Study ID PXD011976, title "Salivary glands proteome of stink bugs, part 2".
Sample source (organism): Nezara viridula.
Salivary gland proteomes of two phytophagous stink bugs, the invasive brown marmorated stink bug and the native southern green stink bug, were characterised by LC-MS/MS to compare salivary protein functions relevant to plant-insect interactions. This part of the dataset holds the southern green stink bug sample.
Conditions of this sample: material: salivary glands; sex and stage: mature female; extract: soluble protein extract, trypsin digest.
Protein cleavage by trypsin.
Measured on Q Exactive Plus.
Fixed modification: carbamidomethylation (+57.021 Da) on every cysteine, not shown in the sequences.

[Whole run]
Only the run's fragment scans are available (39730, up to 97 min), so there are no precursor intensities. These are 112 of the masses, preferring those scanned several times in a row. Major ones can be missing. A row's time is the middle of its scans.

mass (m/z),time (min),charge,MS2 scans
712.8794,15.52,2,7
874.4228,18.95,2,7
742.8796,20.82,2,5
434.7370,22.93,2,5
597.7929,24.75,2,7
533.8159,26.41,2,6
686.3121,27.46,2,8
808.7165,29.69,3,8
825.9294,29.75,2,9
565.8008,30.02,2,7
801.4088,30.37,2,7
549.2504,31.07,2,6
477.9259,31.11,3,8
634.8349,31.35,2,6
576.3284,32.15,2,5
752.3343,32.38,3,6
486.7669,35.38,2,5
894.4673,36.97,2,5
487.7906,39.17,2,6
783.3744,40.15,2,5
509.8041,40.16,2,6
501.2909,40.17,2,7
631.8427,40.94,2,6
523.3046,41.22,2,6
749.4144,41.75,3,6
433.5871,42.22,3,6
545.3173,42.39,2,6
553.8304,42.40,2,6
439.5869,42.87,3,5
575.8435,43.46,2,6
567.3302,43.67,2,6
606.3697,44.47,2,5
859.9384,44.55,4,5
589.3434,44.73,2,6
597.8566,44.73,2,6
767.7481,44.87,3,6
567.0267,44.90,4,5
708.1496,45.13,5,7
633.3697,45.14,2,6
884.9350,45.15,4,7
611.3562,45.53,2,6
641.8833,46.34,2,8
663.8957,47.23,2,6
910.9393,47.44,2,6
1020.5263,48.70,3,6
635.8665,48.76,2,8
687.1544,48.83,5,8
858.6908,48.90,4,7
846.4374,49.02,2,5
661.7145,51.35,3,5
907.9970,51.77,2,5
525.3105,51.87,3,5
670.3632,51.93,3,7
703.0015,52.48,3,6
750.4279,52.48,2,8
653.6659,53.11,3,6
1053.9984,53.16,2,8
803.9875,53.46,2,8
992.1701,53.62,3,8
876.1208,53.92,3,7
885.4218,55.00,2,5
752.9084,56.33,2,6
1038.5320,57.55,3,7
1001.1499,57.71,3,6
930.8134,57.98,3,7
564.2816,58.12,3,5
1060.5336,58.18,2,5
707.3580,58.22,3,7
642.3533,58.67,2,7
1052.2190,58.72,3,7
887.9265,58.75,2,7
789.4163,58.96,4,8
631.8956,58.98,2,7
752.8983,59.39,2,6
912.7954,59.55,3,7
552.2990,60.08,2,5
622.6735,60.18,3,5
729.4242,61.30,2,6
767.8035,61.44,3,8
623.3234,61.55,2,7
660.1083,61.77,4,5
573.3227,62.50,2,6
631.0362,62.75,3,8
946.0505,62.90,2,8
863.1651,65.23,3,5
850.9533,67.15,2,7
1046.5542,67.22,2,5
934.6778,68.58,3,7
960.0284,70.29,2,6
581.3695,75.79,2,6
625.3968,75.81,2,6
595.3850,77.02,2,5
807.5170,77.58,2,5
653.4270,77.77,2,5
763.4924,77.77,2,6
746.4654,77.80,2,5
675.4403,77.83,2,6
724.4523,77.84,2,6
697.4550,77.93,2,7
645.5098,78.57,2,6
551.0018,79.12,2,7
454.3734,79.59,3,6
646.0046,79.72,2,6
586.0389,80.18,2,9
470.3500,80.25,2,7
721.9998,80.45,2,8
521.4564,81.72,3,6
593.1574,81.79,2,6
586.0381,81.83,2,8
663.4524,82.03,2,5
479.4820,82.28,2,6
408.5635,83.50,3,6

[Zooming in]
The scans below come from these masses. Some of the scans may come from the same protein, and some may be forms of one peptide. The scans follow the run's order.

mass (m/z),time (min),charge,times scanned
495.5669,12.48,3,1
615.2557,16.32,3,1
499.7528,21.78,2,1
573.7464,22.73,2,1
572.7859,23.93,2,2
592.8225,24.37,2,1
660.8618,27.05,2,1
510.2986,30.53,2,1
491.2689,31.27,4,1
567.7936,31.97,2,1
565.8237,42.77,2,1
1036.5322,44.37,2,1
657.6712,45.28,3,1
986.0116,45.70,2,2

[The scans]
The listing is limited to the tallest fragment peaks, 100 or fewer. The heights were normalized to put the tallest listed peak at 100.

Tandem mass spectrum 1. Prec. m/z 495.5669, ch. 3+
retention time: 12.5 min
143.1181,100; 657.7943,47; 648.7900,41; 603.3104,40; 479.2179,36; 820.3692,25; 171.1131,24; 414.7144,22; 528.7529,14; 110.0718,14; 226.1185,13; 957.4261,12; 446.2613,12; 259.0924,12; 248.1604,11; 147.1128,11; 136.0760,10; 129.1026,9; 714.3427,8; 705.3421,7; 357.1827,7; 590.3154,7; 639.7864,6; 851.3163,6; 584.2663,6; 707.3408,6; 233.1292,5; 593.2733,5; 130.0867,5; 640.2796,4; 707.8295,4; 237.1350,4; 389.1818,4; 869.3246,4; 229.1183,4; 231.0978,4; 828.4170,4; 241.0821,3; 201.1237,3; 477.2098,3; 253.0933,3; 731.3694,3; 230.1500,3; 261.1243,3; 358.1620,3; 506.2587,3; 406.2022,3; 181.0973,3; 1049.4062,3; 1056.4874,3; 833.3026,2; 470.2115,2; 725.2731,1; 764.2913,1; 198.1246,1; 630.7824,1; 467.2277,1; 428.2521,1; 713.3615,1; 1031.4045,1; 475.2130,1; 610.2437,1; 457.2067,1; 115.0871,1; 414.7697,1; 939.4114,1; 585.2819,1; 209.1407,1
Fragment assignments: {"147.1128": "y1+ +K", "248.1604": "y2+ +T", "446.2613": "y4+ +PT", "590.3154": "y6+ +GS", "705.3421": "y7+ +D", "820.3692": "y8+ +D", "957.4261": "y9+ +H", "479.2179": "y9++", "1056.4874": "y10+ +V", "528.7529": "y10++", "593.2733": "y11++ +E", "657.7943": "y12++ +E", "171.1131": "b2+ +AV", "129.1026": "y1-H2O+", "130.0867": "y1-NH3+", "230.1500": "y2-H2O+", "428.2521": "y4-H2O+", "939.4114": "y9-H2O+", "470.2115": "y9-H2O++", "584.2663": "y11-H2O++", "648.7900": "y12-H2O++", "143.1181": "a2+", "201.1237": "internal VE-CO", "209.1407": "internal VH-CO", "229.1183": "internal VE", "231.0978": "internal EE-CO", "237.1350": "internal VH", "241.0821": "internal EE-H2O", "253.0933": "internal HD", "259.0924": "internal EE", "358.1620": "internal VEE", "110.0718": "imm H"}
ID: AVEEVHDDGSPTTK, firm
Likely also present: YPQPGSSQK [z=2] - b2+ 261.1243, b3+ 389.1818, y5+ 506.2587, y6+ 603.3104, y7+ 731.3694, y8+ 828.4170

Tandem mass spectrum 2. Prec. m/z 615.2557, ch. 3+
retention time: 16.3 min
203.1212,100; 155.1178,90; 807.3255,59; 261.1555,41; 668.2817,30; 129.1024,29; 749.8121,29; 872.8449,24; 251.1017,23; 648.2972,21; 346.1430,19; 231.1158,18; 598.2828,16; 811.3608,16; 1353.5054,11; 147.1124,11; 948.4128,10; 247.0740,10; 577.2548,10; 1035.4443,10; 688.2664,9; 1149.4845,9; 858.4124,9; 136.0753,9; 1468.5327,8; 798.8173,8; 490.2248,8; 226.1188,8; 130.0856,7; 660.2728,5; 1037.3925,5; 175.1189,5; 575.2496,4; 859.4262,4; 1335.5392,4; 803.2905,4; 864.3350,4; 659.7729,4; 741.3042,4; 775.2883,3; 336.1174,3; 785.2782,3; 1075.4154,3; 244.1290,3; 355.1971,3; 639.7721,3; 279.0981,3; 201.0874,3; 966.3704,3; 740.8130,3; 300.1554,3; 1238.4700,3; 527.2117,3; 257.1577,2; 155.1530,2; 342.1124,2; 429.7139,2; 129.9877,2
Fragment assignments: {"147.1124": "y1+ +K", "261.1555": "y2+ +N", "490.2248": "y4+ +ND", "577.2548": "y5+ +S", "648.2972": "y6+ +A", "811.3608": "y7+ +Y", "948.4128": "y8+ +H", "1035.4443": "y9+ +S", "1149.4845": "y10+ +N", "575.2496": "y10++", "639.7721": "y11++ +E", "1335.5392": "y12+ +G", "668.2817": "y12++", "749.8121": "y13++ +Y", "807.3255": "y14++ +D", "872.8449": "y15++ +M", "231.1158": "b2+ +VM", "346.1430": "b3+ +D", "129.1024": "y1-H2O+", "130.0856": "y1-NH3+", "244.1290": "y2-NH3+", "659.7729": "y12-NH3++", "740.8130": "y13-H2O++", "741.3042": "y13-NH3++", "798.8173": "y14-NH3++", "864.3350": "y15-NH3++", "203.1212": "a2+", "247.0740": "internal MD", "251.1017": "internal DY-CO", "279.0981": "internal DY", "336.1174": "internal DYG", "136.0753": "imm Y", "660.2728": "y12-NH3++ 13C"}
ID: VMDYGENSHYASNDNK, firm

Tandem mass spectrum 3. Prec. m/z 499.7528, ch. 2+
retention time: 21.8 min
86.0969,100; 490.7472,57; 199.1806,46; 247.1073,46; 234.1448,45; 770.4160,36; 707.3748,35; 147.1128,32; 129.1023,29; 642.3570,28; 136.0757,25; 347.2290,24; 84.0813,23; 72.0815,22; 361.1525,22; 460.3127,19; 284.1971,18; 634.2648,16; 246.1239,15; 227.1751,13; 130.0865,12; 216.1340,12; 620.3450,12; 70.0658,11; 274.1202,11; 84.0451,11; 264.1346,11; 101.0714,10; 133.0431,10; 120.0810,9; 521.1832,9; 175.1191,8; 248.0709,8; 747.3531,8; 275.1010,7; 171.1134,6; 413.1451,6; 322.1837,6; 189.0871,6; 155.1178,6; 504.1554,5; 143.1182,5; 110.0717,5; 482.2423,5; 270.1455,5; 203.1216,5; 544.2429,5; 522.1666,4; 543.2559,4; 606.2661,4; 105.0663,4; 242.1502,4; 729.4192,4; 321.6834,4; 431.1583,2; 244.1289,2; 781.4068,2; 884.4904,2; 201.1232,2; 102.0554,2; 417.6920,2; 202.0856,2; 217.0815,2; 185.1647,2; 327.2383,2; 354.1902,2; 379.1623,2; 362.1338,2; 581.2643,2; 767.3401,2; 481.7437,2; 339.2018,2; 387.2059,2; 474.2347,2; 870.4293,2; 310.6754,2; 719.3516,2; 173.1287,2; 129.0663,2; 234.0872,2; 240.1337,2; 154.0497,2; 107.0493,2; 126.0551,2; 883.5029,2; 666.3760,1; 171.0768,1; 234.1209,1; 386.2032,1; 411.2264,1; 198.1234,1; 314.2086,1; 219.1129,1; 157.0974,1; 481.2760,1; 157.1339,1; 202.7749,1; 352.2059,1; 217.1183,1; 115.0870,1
Fragment assignments: {"147.1128": "y1+ +K", "234.1448": "y2+ +S", "347.2290": "y3+ +L", "460.3127": "y4+ +L", "620.3450": "y5+ +C", "310.6754": "y5++", "707.3748": "y6+ +S", "354.1902": "y6++", "379.1623": "b3+ +QYS", "129.1023": "y1-H2O+", "130.0865": "y1-NH3+", "216.1340": "y2-H2O+", "217.1183": "y2-NH3+", "274.1202": "b2-H2O+", "275.1010": "b2-NH3+", "361.1525": "b3-H2O+", "362.1338": "b3-NH3+", "521.1832": "b4-H2O+", "522.1666": "b4-NH3+", "634.2648": "b5-H2O+", "747.3531": "b6-H2O+", "101.0714": "a1+", "264.1346": "a2+", "490.7472": "precursor-H2O++", "173.1287": "internal LS-CO", "201.1232": "internal LS", "248.0709": "internal SC", "314.2086": "internal LLS", "387.2059": "internal CLL", "474.2347": "internal SCLL", "84.0451": "imm Q-NH3", "84.0813": "imm K-NH3", "86.0969": "imm L/I", "133.0431": "imm C(cam)", "136.0757": "imm Y"}
ID: QYSCLLSK, firm
Likely also present: IIGAPAAVER [z=2] - y1+ 175.1191, b2+ 227.1751, b3+ 284.1971, y6+ 642.3570, y8+ 770.4160, y9+ 883.5029

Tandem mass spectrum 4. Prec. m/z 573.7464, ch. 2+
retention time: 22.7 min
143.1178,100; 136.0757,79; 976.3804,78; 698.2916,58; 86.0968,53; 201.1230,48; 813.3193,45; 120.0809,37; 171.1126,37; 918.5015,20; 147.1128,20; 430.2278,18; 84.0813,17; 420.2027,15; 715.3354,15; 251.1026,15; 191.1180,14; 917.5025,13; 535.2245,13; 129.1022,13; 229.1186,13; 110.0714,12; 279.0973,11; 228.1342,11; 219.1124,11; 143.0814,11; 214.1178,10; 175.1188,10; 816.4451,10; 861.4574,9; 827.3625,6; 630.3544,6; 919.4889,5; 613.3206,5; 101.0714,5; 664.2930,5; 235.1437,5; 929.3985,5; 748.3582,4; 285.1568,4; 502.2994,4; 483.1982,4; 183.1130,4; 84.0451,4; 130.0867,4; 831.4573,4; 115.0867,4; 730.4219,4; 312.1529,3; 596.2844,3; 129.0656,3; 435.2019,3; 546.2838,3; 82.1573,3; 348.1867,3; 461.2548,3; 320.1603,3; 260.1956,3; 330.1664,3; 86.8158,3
Fragment assignments: {"175.1188": "y1+ +R", "420.2027": "y3+ +NM", "535.2245": "y4+ +D", "698.2916": "y5+ +Y", "813.3193": "y6+ +D", "976.3804": "y7+ +Y", "171.1126": "b2+ +AV", "143.1178": "a2+", "251.1026": "internal YD-CO", "279.0973": "internal YD", "136.0757": "imm Y"}
ID: AVYDYDNMR, firm
Likely also present: DLTSVQNLQK [z=2] - y1+ 147.1128, b2+ 229.1186, b3+ 330.1664, y4+ 502.2994, y5+ 630.3544, y8+ 917.5025

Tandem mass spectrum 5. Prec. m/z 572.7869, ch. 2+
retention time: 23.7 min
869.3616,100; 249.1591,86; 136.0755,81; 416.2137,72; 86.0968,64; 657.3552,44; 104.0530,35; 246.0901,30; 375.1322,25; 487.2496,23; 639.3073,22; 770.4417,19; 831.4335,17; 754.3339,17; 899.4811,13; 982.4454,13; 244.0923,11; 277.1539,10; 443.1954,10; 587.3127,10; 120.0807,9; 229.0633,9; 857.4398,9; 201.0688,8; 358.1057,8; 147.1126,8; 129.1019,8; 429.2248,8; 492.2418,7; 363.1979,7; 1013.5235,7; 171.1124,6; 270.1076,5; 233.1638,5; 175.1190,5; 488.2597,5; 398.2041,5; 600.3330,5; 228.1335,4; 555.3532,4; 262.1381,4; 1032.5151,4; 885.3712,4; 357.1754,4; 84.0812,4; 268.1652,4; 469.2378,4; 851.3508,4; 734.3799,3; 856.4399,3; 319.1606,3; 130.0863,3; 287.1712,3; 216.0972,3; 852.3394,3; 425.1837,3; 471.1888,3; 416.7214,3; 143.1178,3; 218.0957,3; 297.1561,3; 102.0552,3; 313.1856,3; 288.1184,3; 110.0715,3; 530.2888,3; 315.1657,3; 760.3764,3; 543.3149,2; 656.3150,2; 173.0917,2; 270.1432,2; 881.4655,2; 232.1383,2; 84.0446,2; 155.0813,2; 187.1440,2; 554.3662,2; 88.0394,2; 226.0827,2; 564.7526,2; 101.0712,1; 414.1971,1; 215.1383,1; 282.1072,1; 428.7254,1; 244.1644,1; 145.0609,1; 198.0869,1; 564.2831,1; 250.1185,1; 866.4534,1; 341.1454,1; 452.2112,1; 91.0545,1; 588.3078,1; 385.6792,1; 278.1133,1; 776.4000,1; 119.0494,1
Fragment assignments: {"147.1126": "y1+ +K", "262.1381": "y2+ +D", "319.1606": "y3+ +G", "416.2137": "y4+ +P", "487.2496": "y5+ +A", "600.3330": "y6+ +I", "657.3552": "y7+ +G", "770.4417": "y8+ +L", "899.4811": "y9+ +E", "1013.5235": "y10+ +N", "246.0901": "b2+ +MN", "375.1322": "b3+ +E", "129.1019": "y1-H2O+", "130.0863": "y1-NH3+", "398.2041": "y4-H2O+", "469.2378": "y5-H2O+", "881.4655": "y9-H2O+", "229.0633": "b2-NH3+", "358.1057": "b3-NH3+", "471.1888": "b4-NH3+", "218.0957": "a2+", "270.1076": "internal PGD", "341.1454": "internal APGD", "357.1754": "internal NEL", "414.1971": "internal NELG", "84.0446": "imm E-H2O", "84.0812": "imm K-NH3", "86.0968": "imm L/I", "88.0394": "imm D", "102.0552": "imm E", "104.0530": "imm M"}
ID: MNELGIAPGDK, fair

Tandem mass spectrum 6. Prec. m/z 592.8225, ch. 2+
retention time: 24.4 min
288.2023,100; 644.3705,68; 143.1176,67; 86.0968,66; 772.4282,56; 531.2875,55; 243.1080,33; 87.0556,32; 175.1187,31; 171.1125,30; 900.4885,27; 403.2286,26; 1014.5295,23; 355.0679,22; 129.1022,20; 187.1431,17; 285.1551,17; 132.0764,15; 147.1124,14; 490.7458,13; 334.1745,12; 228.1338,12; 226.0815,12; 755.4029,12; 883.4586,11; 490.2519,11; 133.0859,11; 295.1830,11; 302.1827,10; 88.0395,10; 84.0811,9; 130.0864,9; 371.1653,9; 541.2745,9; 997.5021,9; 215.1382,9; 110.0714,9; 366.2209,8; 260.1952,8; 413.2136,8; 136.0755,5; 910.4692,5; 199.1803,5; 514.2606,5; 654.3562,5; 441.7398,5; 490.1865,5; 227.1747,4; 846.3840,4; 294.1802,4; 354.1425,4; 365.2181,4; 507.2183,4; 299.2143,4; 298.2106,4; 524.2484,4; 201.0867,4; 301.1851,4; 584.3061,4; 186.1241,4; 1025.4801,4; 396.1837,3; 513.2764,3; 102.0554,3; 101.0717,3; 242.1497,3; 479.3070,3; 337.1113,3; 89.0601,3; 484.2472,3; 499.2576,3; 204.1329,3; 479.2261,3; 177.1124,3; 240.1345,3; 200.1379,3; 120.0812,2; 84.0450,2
Fragment assignments: {"175.1187": "y1+ +R", "288.2023": "y2+ +I", "403.2286": "y3+ +D", "531.2875": "y4+ +Q", "644.3705": "y5+ +I", "772.4282": "y6+ +Q", "900.4885": "y7+ +Q", "1014.5295": "y8+ +N", "171.1125": "b2+ +GL", "285.1551": "b3+ +N", "413.2136": "b4+ +Q", "541.2745": "b5+ +Q", "654.3562": "b6+ +I", "513.2764": "y4-H2O+", "514.2606": "y4-NH3+", "755.4029": "y6-NH3+", "883.4586": "y7-NH3+", "441.7398": "y7-H2O++", "997.5021": "y8-NH3+", "499.2576": "y8-NH3++", "396.1837": "b4-NH3+", "524.2484": "b5-NH3+", "143.1176": "a2+", "584.3061": "precursor-NH3++", "200.1379": "internal LN-CO", "228.1338": "internal LN", "242.1497": "internal QI", "243.1080": "internal NQ", "371.1653": "internal NQQ", "484.2472": "internal LNQQ", "84.0450": "imm Q-NH3", "86.0968": "imm L/I", "87.0556": "imm N", "88.0395": "imm D", "101.0717": "imm Q"}
ID: GLNQQIQDIR, firm

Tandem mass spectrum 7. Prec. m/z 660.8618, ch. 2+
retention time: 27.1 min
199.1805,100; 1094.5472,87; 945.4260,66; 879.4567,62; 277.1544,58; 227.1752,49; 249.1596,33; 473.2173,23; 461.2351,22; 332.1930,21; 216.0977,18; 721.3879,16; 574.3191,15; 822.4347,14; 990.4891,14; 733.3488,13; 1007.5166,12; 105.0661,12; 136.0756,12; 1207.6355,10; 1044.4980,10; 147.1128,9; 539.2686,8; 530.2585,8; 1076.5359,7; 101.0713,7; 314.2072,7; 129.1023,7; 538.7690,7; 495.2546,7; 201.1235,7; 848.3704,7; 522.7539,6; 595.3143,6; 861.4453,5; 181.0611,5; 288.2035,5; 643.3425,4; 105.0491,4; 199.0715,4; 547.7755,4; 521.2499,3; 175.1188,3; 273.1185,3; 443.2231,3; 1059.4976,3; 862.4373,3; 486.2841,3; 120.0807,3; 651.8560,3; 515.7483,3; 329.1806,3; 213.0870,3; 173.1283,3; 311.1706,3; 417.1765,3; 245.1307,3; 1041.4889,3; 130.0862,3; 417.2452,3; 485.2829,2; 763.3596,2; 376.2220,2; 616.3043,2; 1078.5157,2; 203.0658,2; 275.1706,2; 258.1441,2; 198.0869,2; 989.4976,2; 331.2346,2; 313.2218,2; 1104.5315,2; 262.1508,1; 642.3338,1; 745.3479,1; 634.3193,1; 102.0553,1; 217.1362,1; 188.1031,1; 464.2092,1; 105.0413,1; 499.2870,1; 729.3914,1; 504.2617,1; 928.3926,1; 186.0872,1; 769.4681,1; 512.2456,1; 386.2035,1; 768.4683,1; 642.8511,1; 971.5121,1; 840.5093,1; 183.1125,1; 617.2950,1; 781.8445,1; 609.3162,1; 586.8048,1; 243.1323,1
Fragment assignments: {"147.1128": "y1+ +K", "275.1706": "y2+ +Q", "332.1930": "y3+ +G", "461.2351": "y4+ +E", "574.3191": "y5+ +I", "721.3879": "y6+ +F", "822.4347": "y7+ +T", "879.4567": "y8+ +G", "1007.5166": "y9+ +Q", "504.2617": "y9++", "1094.5472": "y10+ +S", "547.7755": "y10++", "1207.6355": "y11+ +L", "227.1752": "b2+ +IL", "314.2072": "b3+ +S", "499.2870": "b5+ +QG", "129.1023": "y1-H2O+", "130.0862": "y1-NH3+", "258.1441": "y2-NH3+", "443.2231": "y4-H2O+", "861.4453": "y8-H2O+", "862.4373": "y8-NH3+", "989.4976": "y9-H2O+", "990.4891": "y9-NH3+", "495.2546": "y9-H2O++", "1076.5359": "y10-H2O+", "538.7690": "y10-H2O++", "539.2686": "y10-NH3++", "595.3143": "y11-H2O++", "729.3914": "b7-H2O+", "971.5121": "b9-H2O+", "199.1805": "a2+", "651.8560": "precursor-H2O++", "173.1283": "internal LS-CO", "183.1125": "internal LS-H2O", "186.0872": "internal QG", "188.1031": "internal SQ-CO", "198.0869": "internal SQ-H2O", "201.1235": "internal LS", "216.0977": "internal SQ", "243.1323": "internal IE", "273.1185": "internal SQG", "311.1706": "internal LSQ-H2O", "329.1806": "internal LSQ", "386.2035": "internal LSQG", "101.0713": "imm Q", "102.0553": "imm E", "120.0807": "imm F"}
ID: ILSQGTFIEGQK, firm
Likely also present: YLVPDSNDEIR [z=2] - y1+ 175.1188, b2+ 277.1544, y2+ 288.2035, b3+ 376.2220, y3+ 417.2452, y6+ 733.3488, y7+ 848.3704, y8+ 945.4260, y9+ 1044.4980

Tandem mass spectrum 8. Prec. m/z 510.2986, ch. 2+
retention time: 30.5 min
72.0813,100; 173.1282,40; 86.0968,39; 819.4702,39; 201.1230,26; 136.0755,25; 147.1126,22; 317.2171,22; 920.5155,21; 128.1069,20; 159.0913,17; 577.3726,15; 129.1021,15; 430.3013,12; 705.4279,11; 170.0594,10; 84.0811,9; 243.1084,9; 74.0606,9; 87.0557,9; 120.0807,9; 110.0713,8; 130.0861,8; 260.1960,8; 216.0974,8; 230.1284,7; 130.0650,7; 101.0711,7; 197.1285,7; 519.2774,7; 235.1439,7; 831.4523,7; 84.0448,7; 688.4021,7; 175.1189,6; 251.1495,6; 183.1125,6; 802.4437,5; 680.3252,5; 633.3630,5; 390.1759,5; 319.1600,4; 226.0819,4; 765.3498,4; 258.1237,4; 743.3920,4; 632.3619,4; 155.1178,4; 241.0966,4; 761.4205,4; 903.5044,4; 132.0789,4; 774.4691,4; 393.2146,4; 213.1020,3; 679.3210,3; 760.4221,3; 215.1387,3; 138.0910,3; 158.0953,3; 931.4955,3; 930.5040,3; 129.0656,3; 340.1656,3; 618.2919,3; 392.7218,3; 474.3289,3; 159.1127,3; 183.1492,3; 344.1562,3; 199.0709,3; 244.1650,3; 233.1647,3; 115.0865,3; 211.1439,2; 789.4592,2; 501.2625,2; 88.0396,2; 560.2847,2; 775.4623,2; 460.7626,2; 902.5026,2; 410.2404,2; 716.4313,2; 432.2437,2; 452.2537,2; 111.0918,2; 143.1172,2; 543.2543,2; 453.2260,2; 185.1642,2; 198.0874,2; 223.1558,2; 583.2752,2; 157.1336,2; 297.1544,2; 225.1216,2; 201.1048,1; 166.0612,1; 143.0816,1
Fragment assignments: {"147.1126": "y1+ +K", "260.1960": "y2+ +L", "317.2171": "y3+ +G", "430.3013": "y4+ +L", "577.3726": "y5+ +F", "705.4279": "y6+ +Q", "819.4702": "y7+ +N", "410.2404": "y7++", "920.5155": "y8+ +T", "460.7626": "y8++", "201.1230": "b2+ +VT", "129.1021": "y1-H2O+", "130.0861": "y1-NH3+", "688.4021": "y6-NH3+", "802.4437": "y7-NH3+", "902.5026": "y8-H2O+", "452.2537": "y8-NH3++", "183.1125": "b2-H2O+", "297.1544": "b3-H2O+", "173.1282": "a2+", "198.0874": "internal TN-H2O", "216.0974": "internal TN", "243.1084": "internal NQ", "344.1562": "internal TNQ", "390.1759": "internal NQF", "72.0813": "imm V", "74.0606": "imm T", "84.0448": "imm Q-NH3", "84.0811": "imm K-NH3", "86.0968": "imm L/I", "87.0557": "imm N", "101.0711": "imm Q", "120.0807": "imm F"}
ID: VTNQFLGLK, firm

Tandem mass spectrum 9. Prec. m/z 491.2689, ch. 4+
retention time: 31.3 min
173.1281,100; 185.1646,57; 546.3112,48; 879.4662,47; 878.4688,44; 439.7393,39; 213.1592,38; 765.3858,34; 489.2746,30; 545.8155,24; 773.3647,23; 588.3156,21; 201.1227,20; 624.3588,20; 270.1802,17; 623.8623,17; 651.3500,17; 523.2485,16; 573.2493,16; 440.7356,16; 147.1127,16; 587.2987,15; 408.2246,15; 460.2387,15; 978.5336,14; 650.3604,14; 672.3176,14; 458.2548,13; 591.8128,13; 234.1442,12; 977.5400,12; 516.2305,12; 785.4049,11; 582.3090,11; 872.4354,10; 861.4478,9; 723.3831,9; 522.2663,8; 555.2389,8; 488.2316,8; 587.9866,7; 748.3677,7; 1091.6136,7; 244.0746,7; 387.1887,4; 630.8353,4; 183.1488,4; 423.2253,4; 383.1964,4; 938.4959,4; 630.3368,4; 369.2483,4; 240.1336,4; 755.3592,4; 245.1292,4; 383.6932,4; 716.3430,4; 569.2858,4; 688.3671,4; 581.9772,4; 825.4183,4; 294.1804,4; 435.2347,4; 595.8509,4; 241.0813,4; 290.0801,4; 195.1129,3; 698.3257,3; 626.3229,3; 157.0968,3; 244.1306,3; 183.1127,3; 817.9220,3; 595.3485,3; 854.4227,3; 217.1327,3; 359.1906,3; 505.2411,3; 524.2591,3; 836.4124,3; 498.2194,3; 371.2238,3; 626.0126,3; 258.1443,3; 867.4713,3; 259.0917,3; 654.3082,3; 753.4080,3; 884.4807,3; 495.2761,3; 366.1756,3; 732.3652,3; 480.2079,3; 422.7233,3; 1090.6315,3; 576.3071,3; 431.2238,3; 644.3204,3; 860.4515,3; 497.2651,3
Fragment assignments: none made
ID: none found

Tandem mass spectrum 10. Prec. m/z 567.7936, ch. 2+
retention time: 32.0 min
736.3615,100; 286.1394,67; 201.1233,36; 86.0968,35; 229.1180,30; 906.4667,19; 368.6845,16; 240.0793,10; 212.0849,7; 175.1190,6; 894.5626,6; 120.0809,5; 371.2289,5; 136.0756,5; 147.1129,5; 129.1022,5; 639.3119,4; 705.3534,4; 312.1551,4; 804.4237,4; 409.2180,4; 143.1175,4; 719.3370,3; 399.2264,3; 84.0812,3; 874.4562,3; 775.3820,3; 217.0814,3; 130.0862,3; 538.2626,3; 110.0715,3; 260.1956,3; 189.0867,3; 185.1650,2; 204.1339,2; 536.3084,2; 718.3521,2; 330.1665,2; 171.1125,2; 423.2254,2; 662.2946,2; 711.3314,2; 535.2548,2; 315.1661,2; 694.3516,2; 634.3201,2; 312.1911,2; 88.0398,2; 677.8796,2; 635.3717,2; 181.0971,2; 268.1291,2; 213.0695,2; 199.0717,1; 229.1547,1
Fragment assignments: {"175.1190": "y1+ +R", "409.2180": "y3+ +AY", "538.2626": "y4+ +E", "639.3119": "y5+ +T", "736.3615": "y6+ +P", "368.6845": "y6++", "906.4667": "y8+ +GL", "229.1180": "b2+ +DL", "286.1394": "b3+ +G", "399.2264": "b4+ +L", "718.3521": "y6-H2O+", "719.3370": "y6-NH3+", "268.1291": "b3-H2O+", "88.0398": "a1+", "201.1233": "a2+", "371.2289": "a4+", "143.1175": "internal LG-CO", "171.1125": "internal LG", "312.1911": "internal LPT", "86.0968": "imm L/I", "136.0756": "imm Y"}
ID: DLGLPTEAYR, firm
Likely also present: DTIVAVMAEGK [z=2] - y1+ 147.1129, y2+ 204.1339, b2+ 217.0814, b3+ 330.1665, y5+ 535.2548, y6+ 634.3201, y8+ 804.4237

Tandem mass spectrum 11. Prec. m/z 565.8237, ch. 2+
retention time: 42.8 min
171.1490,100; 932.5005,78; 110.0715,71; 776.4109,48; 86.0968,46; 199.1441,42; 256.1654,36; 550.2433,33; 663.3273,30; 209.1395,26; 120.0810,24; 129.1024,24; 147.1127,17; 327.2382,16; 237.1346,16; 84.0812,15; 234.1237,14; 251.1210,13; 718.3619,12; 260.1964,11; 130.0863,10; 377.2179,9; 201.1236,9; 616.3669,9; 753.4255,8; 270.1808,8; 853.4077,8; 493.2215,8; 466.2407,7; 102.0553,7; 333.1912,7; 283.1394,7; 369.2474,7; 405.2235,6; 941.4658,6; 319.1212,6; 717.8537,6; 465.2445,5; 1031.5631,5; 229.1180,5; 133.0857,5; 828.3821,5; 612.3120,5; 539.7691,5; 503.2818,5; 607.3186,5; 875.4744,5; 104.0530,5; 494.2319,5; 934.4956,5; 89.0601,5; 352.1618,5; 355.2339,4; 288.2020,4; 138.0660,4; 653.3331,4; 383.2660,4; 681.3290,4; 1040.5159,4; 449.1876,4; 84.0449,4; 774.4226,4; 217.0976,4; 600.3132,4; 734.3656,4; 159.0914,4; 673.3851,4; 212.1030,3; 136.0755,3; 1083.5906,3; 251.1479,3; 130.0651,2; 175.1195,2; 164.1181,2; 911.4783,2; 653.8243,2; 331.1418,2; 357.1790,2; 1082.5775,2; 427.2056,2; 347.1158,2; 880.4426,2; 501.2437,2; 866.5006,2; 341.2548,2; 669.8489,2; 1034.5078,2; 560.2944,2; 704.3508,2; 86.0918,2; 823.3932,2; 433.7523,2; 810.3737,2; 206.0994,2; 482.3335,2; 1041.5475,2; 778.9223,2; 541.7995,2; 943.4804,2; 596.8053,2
Fragment assignments: {"147.1127": "y1+ +K", "333.1912": "y2+ +W", "493.2215": "y3+ +C", "550.2433": "y4+ +G", "663.3273": "y5+ +L", "776.4109": "y6+ +L", "875.4744": "y7+ +V", "932.5005": "y8+ +G", "1031.5631": "y9+ +V", "199.1441": "b2+ +VV", "256.1654": "b3+ +G", "355.2339": "b4+ +V", "129.1024": "y1-H2O+", "130.0863": "y1-NH3+", "171.1490": "a2+", "327.2382": "a4+", "270.1808": "internal GVL", "319.1212": "internal CW-CO", "331.1418": "internal LGC", "347.1158": "internal CW", "369.2474": "internal VGVL", "383.2660": "internal GVLL", "84.0812": "imm K-NH3", "86.0968": "imm L/I", "159.0914": "imm W"}
ID: VVGVLLGCWK, firm
Likely also present: HVDLFSEIHLNELK [z=3] - b2+ 237.1346, y2+ 260.1964, b3+ 352.1618, b4+ 465.2445, y4+ 503.2818, b5+ 612.3120, y5+ 616.3669, y6+ 753.4255, b7+ 828.3821, b8+ 941.4658, y9+ 1082.5775

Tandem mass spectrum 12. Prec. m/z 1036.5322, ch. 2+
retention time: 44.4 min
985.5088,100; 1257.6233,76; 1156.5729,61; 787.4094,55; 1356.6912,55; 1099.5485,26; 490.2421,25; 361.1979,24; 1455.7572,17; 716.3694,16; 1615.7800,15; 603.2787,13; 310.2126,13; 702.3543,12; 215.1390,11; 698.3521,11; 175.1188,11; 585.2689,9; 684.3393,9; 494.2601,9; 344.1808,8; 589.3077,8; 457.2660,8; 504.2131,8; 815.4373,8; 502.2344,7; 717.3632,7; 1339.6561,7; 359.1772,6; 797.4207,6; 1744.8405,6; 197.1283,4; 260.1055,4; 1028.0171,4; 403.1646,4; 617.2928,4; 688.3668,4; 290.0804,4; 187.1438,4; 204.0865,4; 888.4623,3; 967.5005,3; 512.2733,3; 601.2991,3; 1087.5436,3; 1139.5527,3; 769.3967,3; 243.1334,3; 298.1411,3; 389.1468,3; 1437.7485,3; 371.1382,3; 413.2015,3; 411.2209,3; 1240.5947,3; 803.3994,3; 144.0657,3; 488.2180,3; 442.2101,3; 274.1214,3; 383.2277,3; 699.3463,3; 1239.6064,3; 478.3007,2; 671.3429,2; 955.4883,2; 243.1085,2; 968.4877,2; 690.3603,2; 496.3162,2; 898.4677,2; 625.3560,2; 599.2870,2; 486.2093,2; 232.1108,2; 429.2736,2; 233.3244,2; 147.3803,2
Fragment assignments: {"175.1188": "y1+ +R", "361.1979": "y2+ +W", "490.2421": "y3+ +E", "589.3077": "y4+ +V", "690.3603": "y5+ +T", "787.4094": "y6+ +P", "888.4623": "y7+ +T", "985.5088": "y8+ +P", "1099.5485": "y9+ +N", "1156.5729": "y10+ +G", "1257.6233": "y11+ +T", "1356.6912": "y12+ +V", "1455.7572": "y13+ +V", "1615.7800": "y14+ +C", "1744.8405": "y15+ +E", "215.1390": "b2+ +IT", "457.2660": "b4+ +LE", "617.2928": "b5+ +C", "716.3694": "b6+ +V", "815.4373": "b7+ +V", "1087.5436": "b10+ +TGN", "769.3967": "y6-H2O+", "967.5005": "y8-H2O+", "968.4877": "y8-NH3+", "1139.5527": "y10-NH3+", "1239.6064": "y11-H2O+", "1240.5947": "y11-NH3+", "1339.6561": "y12-NH3+", "1437.7485": "y13-H2O+", "197.1283": "b2-H2O+", "310.2126": "b3-H2O+", "599.2870": "b5-H2O+", "698.3521": "b6-H2O+", "797.4207": "b7-H2O+", "898.4677": "b8-H2O+", "955.4883": "b9-H2O+", "187.1438": "a2+", "429.2736": "a4+", "688.3668": "a6+", "1028.0171": "precursor-NH3++", "232.1108": "internal CV-CO", "243.1334": "internal LE", "260.1055": "internal CV", "290.0804": "internal EC", "344.1808": "internal TLE", "359.1772": "internal CVV", "371.1382": "internal ECV-H2O", "389.1468": "internal ECV", "403.1646": "internal LEC", "488.2180": "internal ECVV", "502.2344": "internal LECV", "504.2131": "internal TLEC"}
ID: ITLECVVTGNPTPTVEWR, firm

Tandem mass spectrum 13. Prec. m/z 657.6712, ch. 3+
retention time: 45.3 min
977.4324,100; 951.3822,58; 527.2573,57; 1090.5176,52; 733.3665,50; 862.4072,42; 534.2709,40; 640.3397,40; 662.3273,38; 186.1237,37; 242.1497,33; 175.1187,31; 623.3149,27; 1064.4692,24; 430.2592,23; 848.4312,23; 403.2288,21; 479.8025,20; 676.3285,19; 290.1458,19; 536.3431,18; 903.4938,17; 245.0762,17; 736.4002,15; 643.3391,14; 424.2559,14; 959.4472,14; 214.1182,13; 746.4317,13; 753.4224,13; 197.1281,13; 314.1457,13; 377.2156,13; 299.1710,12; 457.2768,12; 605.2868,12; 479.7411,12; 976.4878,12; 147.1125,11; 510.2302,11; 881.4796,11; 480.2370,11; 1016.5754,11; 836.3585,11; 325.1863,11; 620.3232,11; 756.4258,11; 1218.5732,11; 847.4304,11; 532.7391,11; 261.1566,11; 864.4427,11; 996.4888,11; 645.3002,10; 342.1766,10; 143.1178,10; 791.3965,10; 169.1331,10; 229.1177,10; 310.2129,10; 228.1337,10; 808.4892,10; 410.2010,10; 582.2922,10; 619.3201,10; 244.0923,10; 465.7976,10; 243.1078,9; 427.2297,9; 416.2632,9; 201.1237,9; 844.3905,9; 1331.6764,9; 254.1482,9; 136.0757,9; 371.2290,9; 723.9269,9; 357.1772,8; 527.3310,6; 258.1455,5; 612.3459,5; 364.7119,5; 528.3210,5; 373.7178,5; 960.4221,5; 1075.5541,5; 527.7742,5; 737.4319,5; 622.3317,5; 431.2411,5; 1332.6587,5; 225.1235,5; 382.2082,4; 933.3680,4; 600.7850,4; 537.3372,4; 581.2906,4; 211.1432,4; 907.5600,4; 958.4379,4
Fragment assignments: {"175.1187": "y1+ +R", "290.1458": "y2+ +D", "403.2288": "y3+ +L", "534.2709": "y4+ +M", "662.3273": "y5+ +Q", "733.3665": "y6+ +A", "862.4072": "y7+ +E", "977.4324": "y8+ +D", "1090.5176": "y9+ +I", "1218.5732": "y10+ +Q", "214.1182": "b2+ +NV", "342.1766": "b3+ +Q", "527.2573": "b5+ +NA", "640.3397": "b6+ +I", "753.4224": "b7+ +L", "881.4796": "b8+ +Q", "645.3002": "y5-NH3+", "844.3905": "y7-H2O+", "600.7850": "y10-H2O++", "510.2302": "b5-NH3+", "622.3317": "b6-H2O+", "623.3149": "b6-NH3+", "736.4002": "b7-NH3+", "186.1237": "a2+", "612.3459": "a6+", "201.1237": "internal ID-CO", "228.1337": "internal VQ", "229.1177": "internal ID", "242.1497": "internal LQ", "243.1078": "internal QN", "245.0762": "internal DE", "299.1710": "internal NAI", "314.1457": "internal QNA", "357.1772": "internal QID", "427.2297": "internal QNAI"}
ID: NVQNAILQIDEAQMLDR, firm

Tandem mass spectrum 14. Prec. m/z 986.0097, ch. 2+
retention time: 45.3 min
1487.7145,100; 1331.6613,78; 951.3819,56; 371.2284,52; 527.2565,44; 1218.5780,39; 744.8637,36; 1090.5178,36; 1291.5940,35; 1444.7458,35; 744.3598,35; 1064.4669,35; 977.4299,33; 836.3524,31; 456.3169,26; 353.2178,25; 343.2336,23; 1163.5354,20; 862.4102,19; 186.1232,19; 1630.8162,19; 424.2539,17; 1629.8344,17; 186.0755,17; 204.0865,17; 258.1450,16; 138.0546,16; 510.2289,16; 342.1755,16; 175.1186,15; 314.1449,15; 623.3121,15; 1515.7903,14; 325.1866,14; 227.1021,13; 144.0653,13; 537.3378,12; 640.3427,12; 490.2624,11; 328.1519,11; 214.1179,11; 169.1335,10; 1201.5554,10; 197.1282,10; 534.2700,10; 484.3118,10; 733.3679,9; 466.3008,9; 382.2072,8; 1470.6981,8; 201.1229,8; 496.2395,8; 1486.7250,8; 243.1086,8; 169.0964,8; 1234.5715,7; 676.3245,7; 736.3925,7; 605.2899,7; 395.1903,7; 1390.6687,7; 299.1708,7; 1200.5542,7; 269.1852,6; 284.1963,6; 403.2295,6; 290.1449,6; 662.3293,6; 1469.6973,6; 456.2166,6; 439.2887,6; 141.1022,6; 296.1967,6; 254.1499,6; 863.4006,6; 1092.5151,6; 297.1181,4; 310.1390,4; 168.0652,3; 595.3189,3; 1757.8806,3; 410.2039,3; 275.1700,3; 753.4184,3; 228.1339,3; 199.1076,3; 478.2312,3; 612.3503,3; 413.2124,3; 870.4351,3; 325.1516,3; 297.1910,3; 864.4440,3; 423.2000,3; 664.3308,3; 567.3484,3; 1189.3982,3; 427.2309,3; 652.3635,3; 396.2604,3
Same neutral mass as scan 13, in a different charge state and at about the same time. Recurring here: scan 13's y3+, y4+, y5+, y6+, y7+, y8+, y9+ and y10+.
Fragment assignments: {"175.1186": "y1+ +R", "290.1449": "y2+ +D", "403.2295": "y3+ +L", "534.2700": "y4+ +M", "662.3293": "y5+ +Q", "733.3679": "y6+ +A", "862.4102": "y7+ +E", "977.4299": "y8+ +D", "1090.5178": "y9+ +I", "1218.5780": "y10+ +Q", "1331.6613": "y11+ +L", "1444.7458": "y12+ +I", "1515.7903": "y13+ +A", "1629.8344": "y14+ +N", "1757.8806": "y15+ +Q", "214.1179": "b2+ +NV", "342.1755": "b3+ +Q", "456.2166": "b4+ +N", "527.2565": "b5+ +A", "640.3427": "b6+ +I", "753.4184": "b7+ +L", "1200.5542": "y10-H2O+", "1201.5554": "y10-NH3+", "870.4351": "y15-H2O++", "325.1516": "b3-NH3+", "510.2289": "b5-NH3+", "623.3121": "b6-NH3+", "736.3925": "b7-NH3+", "864.4440": "b8-NH3+", "186.1232": "a2+", "612.3503": "a6+", "299.1708": "internal NAI", "314.1449": "internal QNA", "413.2124": "internal VQNA", "427.2309": "internal QNAI"}
ID: NVQNAILQIDEAQMLDR, good

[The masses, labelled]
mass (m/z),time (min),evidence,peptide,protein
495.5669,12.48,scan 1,AVEEVHDDGSPTTK,26S proteasome non-ATPase regulatory subunit 7 (A0A9P0GYY5)
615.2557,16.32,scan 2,VMDYGENSHYASNDNK,Ig-like domain-containing protein (A0A9P0EFS7)
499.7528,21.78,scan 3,QYSCLLSK,Ig-like domain-containing protein (A0A9P0EFS7)
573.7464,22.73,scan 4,AVYDYDNMR,Ig-like domain-containing protein (A0A9P0EFS7)
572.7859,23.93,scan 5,MNELGIAPGDK (uncertain),-
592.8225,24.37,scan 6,GLNQQIQDIR,26S proteasome non-ATPase regulatory subunit 7 (A0A9P0GYY5)
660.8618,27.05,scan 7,ILSQGTFIEGQK,Ig-like domain-containing protein (A0A9P0EFS7)
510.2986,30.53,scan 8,VTNQFLGLK,26S proteasome non-ATPase regulatory subunit 7 (A0A9P0GYY5)
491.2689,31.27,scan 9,unlabelled,-
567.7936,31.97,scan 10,DLGLPTEAYR,26S proteasome non-ATPase regulatory subunit 7 (A0A9P0GYY5)
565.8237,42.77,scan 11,VVGVLLGCWK,26S proteasome non-ATPase regulatory subunit 7 (A0A9P0GYY5)
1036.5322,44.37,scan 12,ITLECVVTGNPTPTVEWR,Ig-like domain-containing protein (A0A9P0EFS7)
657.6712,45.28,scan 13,NVQNAILQIDEAQMLDR,Ig-like domain-containing protein (A0A9P0EFS7)
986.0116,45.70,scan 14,NVQNAILQIDEAQMLDR,Ig-like domain-containing protein (A0A9P0EFS7)

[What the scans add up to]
- Scans 1, 6, 8, 10 and 11: 5 peptides of 26S proteasome non-ATPase regulatory subunit 7 (NEZAVI_LOCUS2396, A0A9P0GYY5). These scans cover residues 37-46, 133-156 and 194-212 of its 313 residues.
- Scans 2, 3, 4, 7, 12, 13 and 14: 6 peptides of Ig-like domain-containing protein (NEZAVI_LOCUS4854, A0A9P0EFS7). These scans cover residues 30-38, 75-90, 103-110, 133-162 and 182-198 of its 287 residues.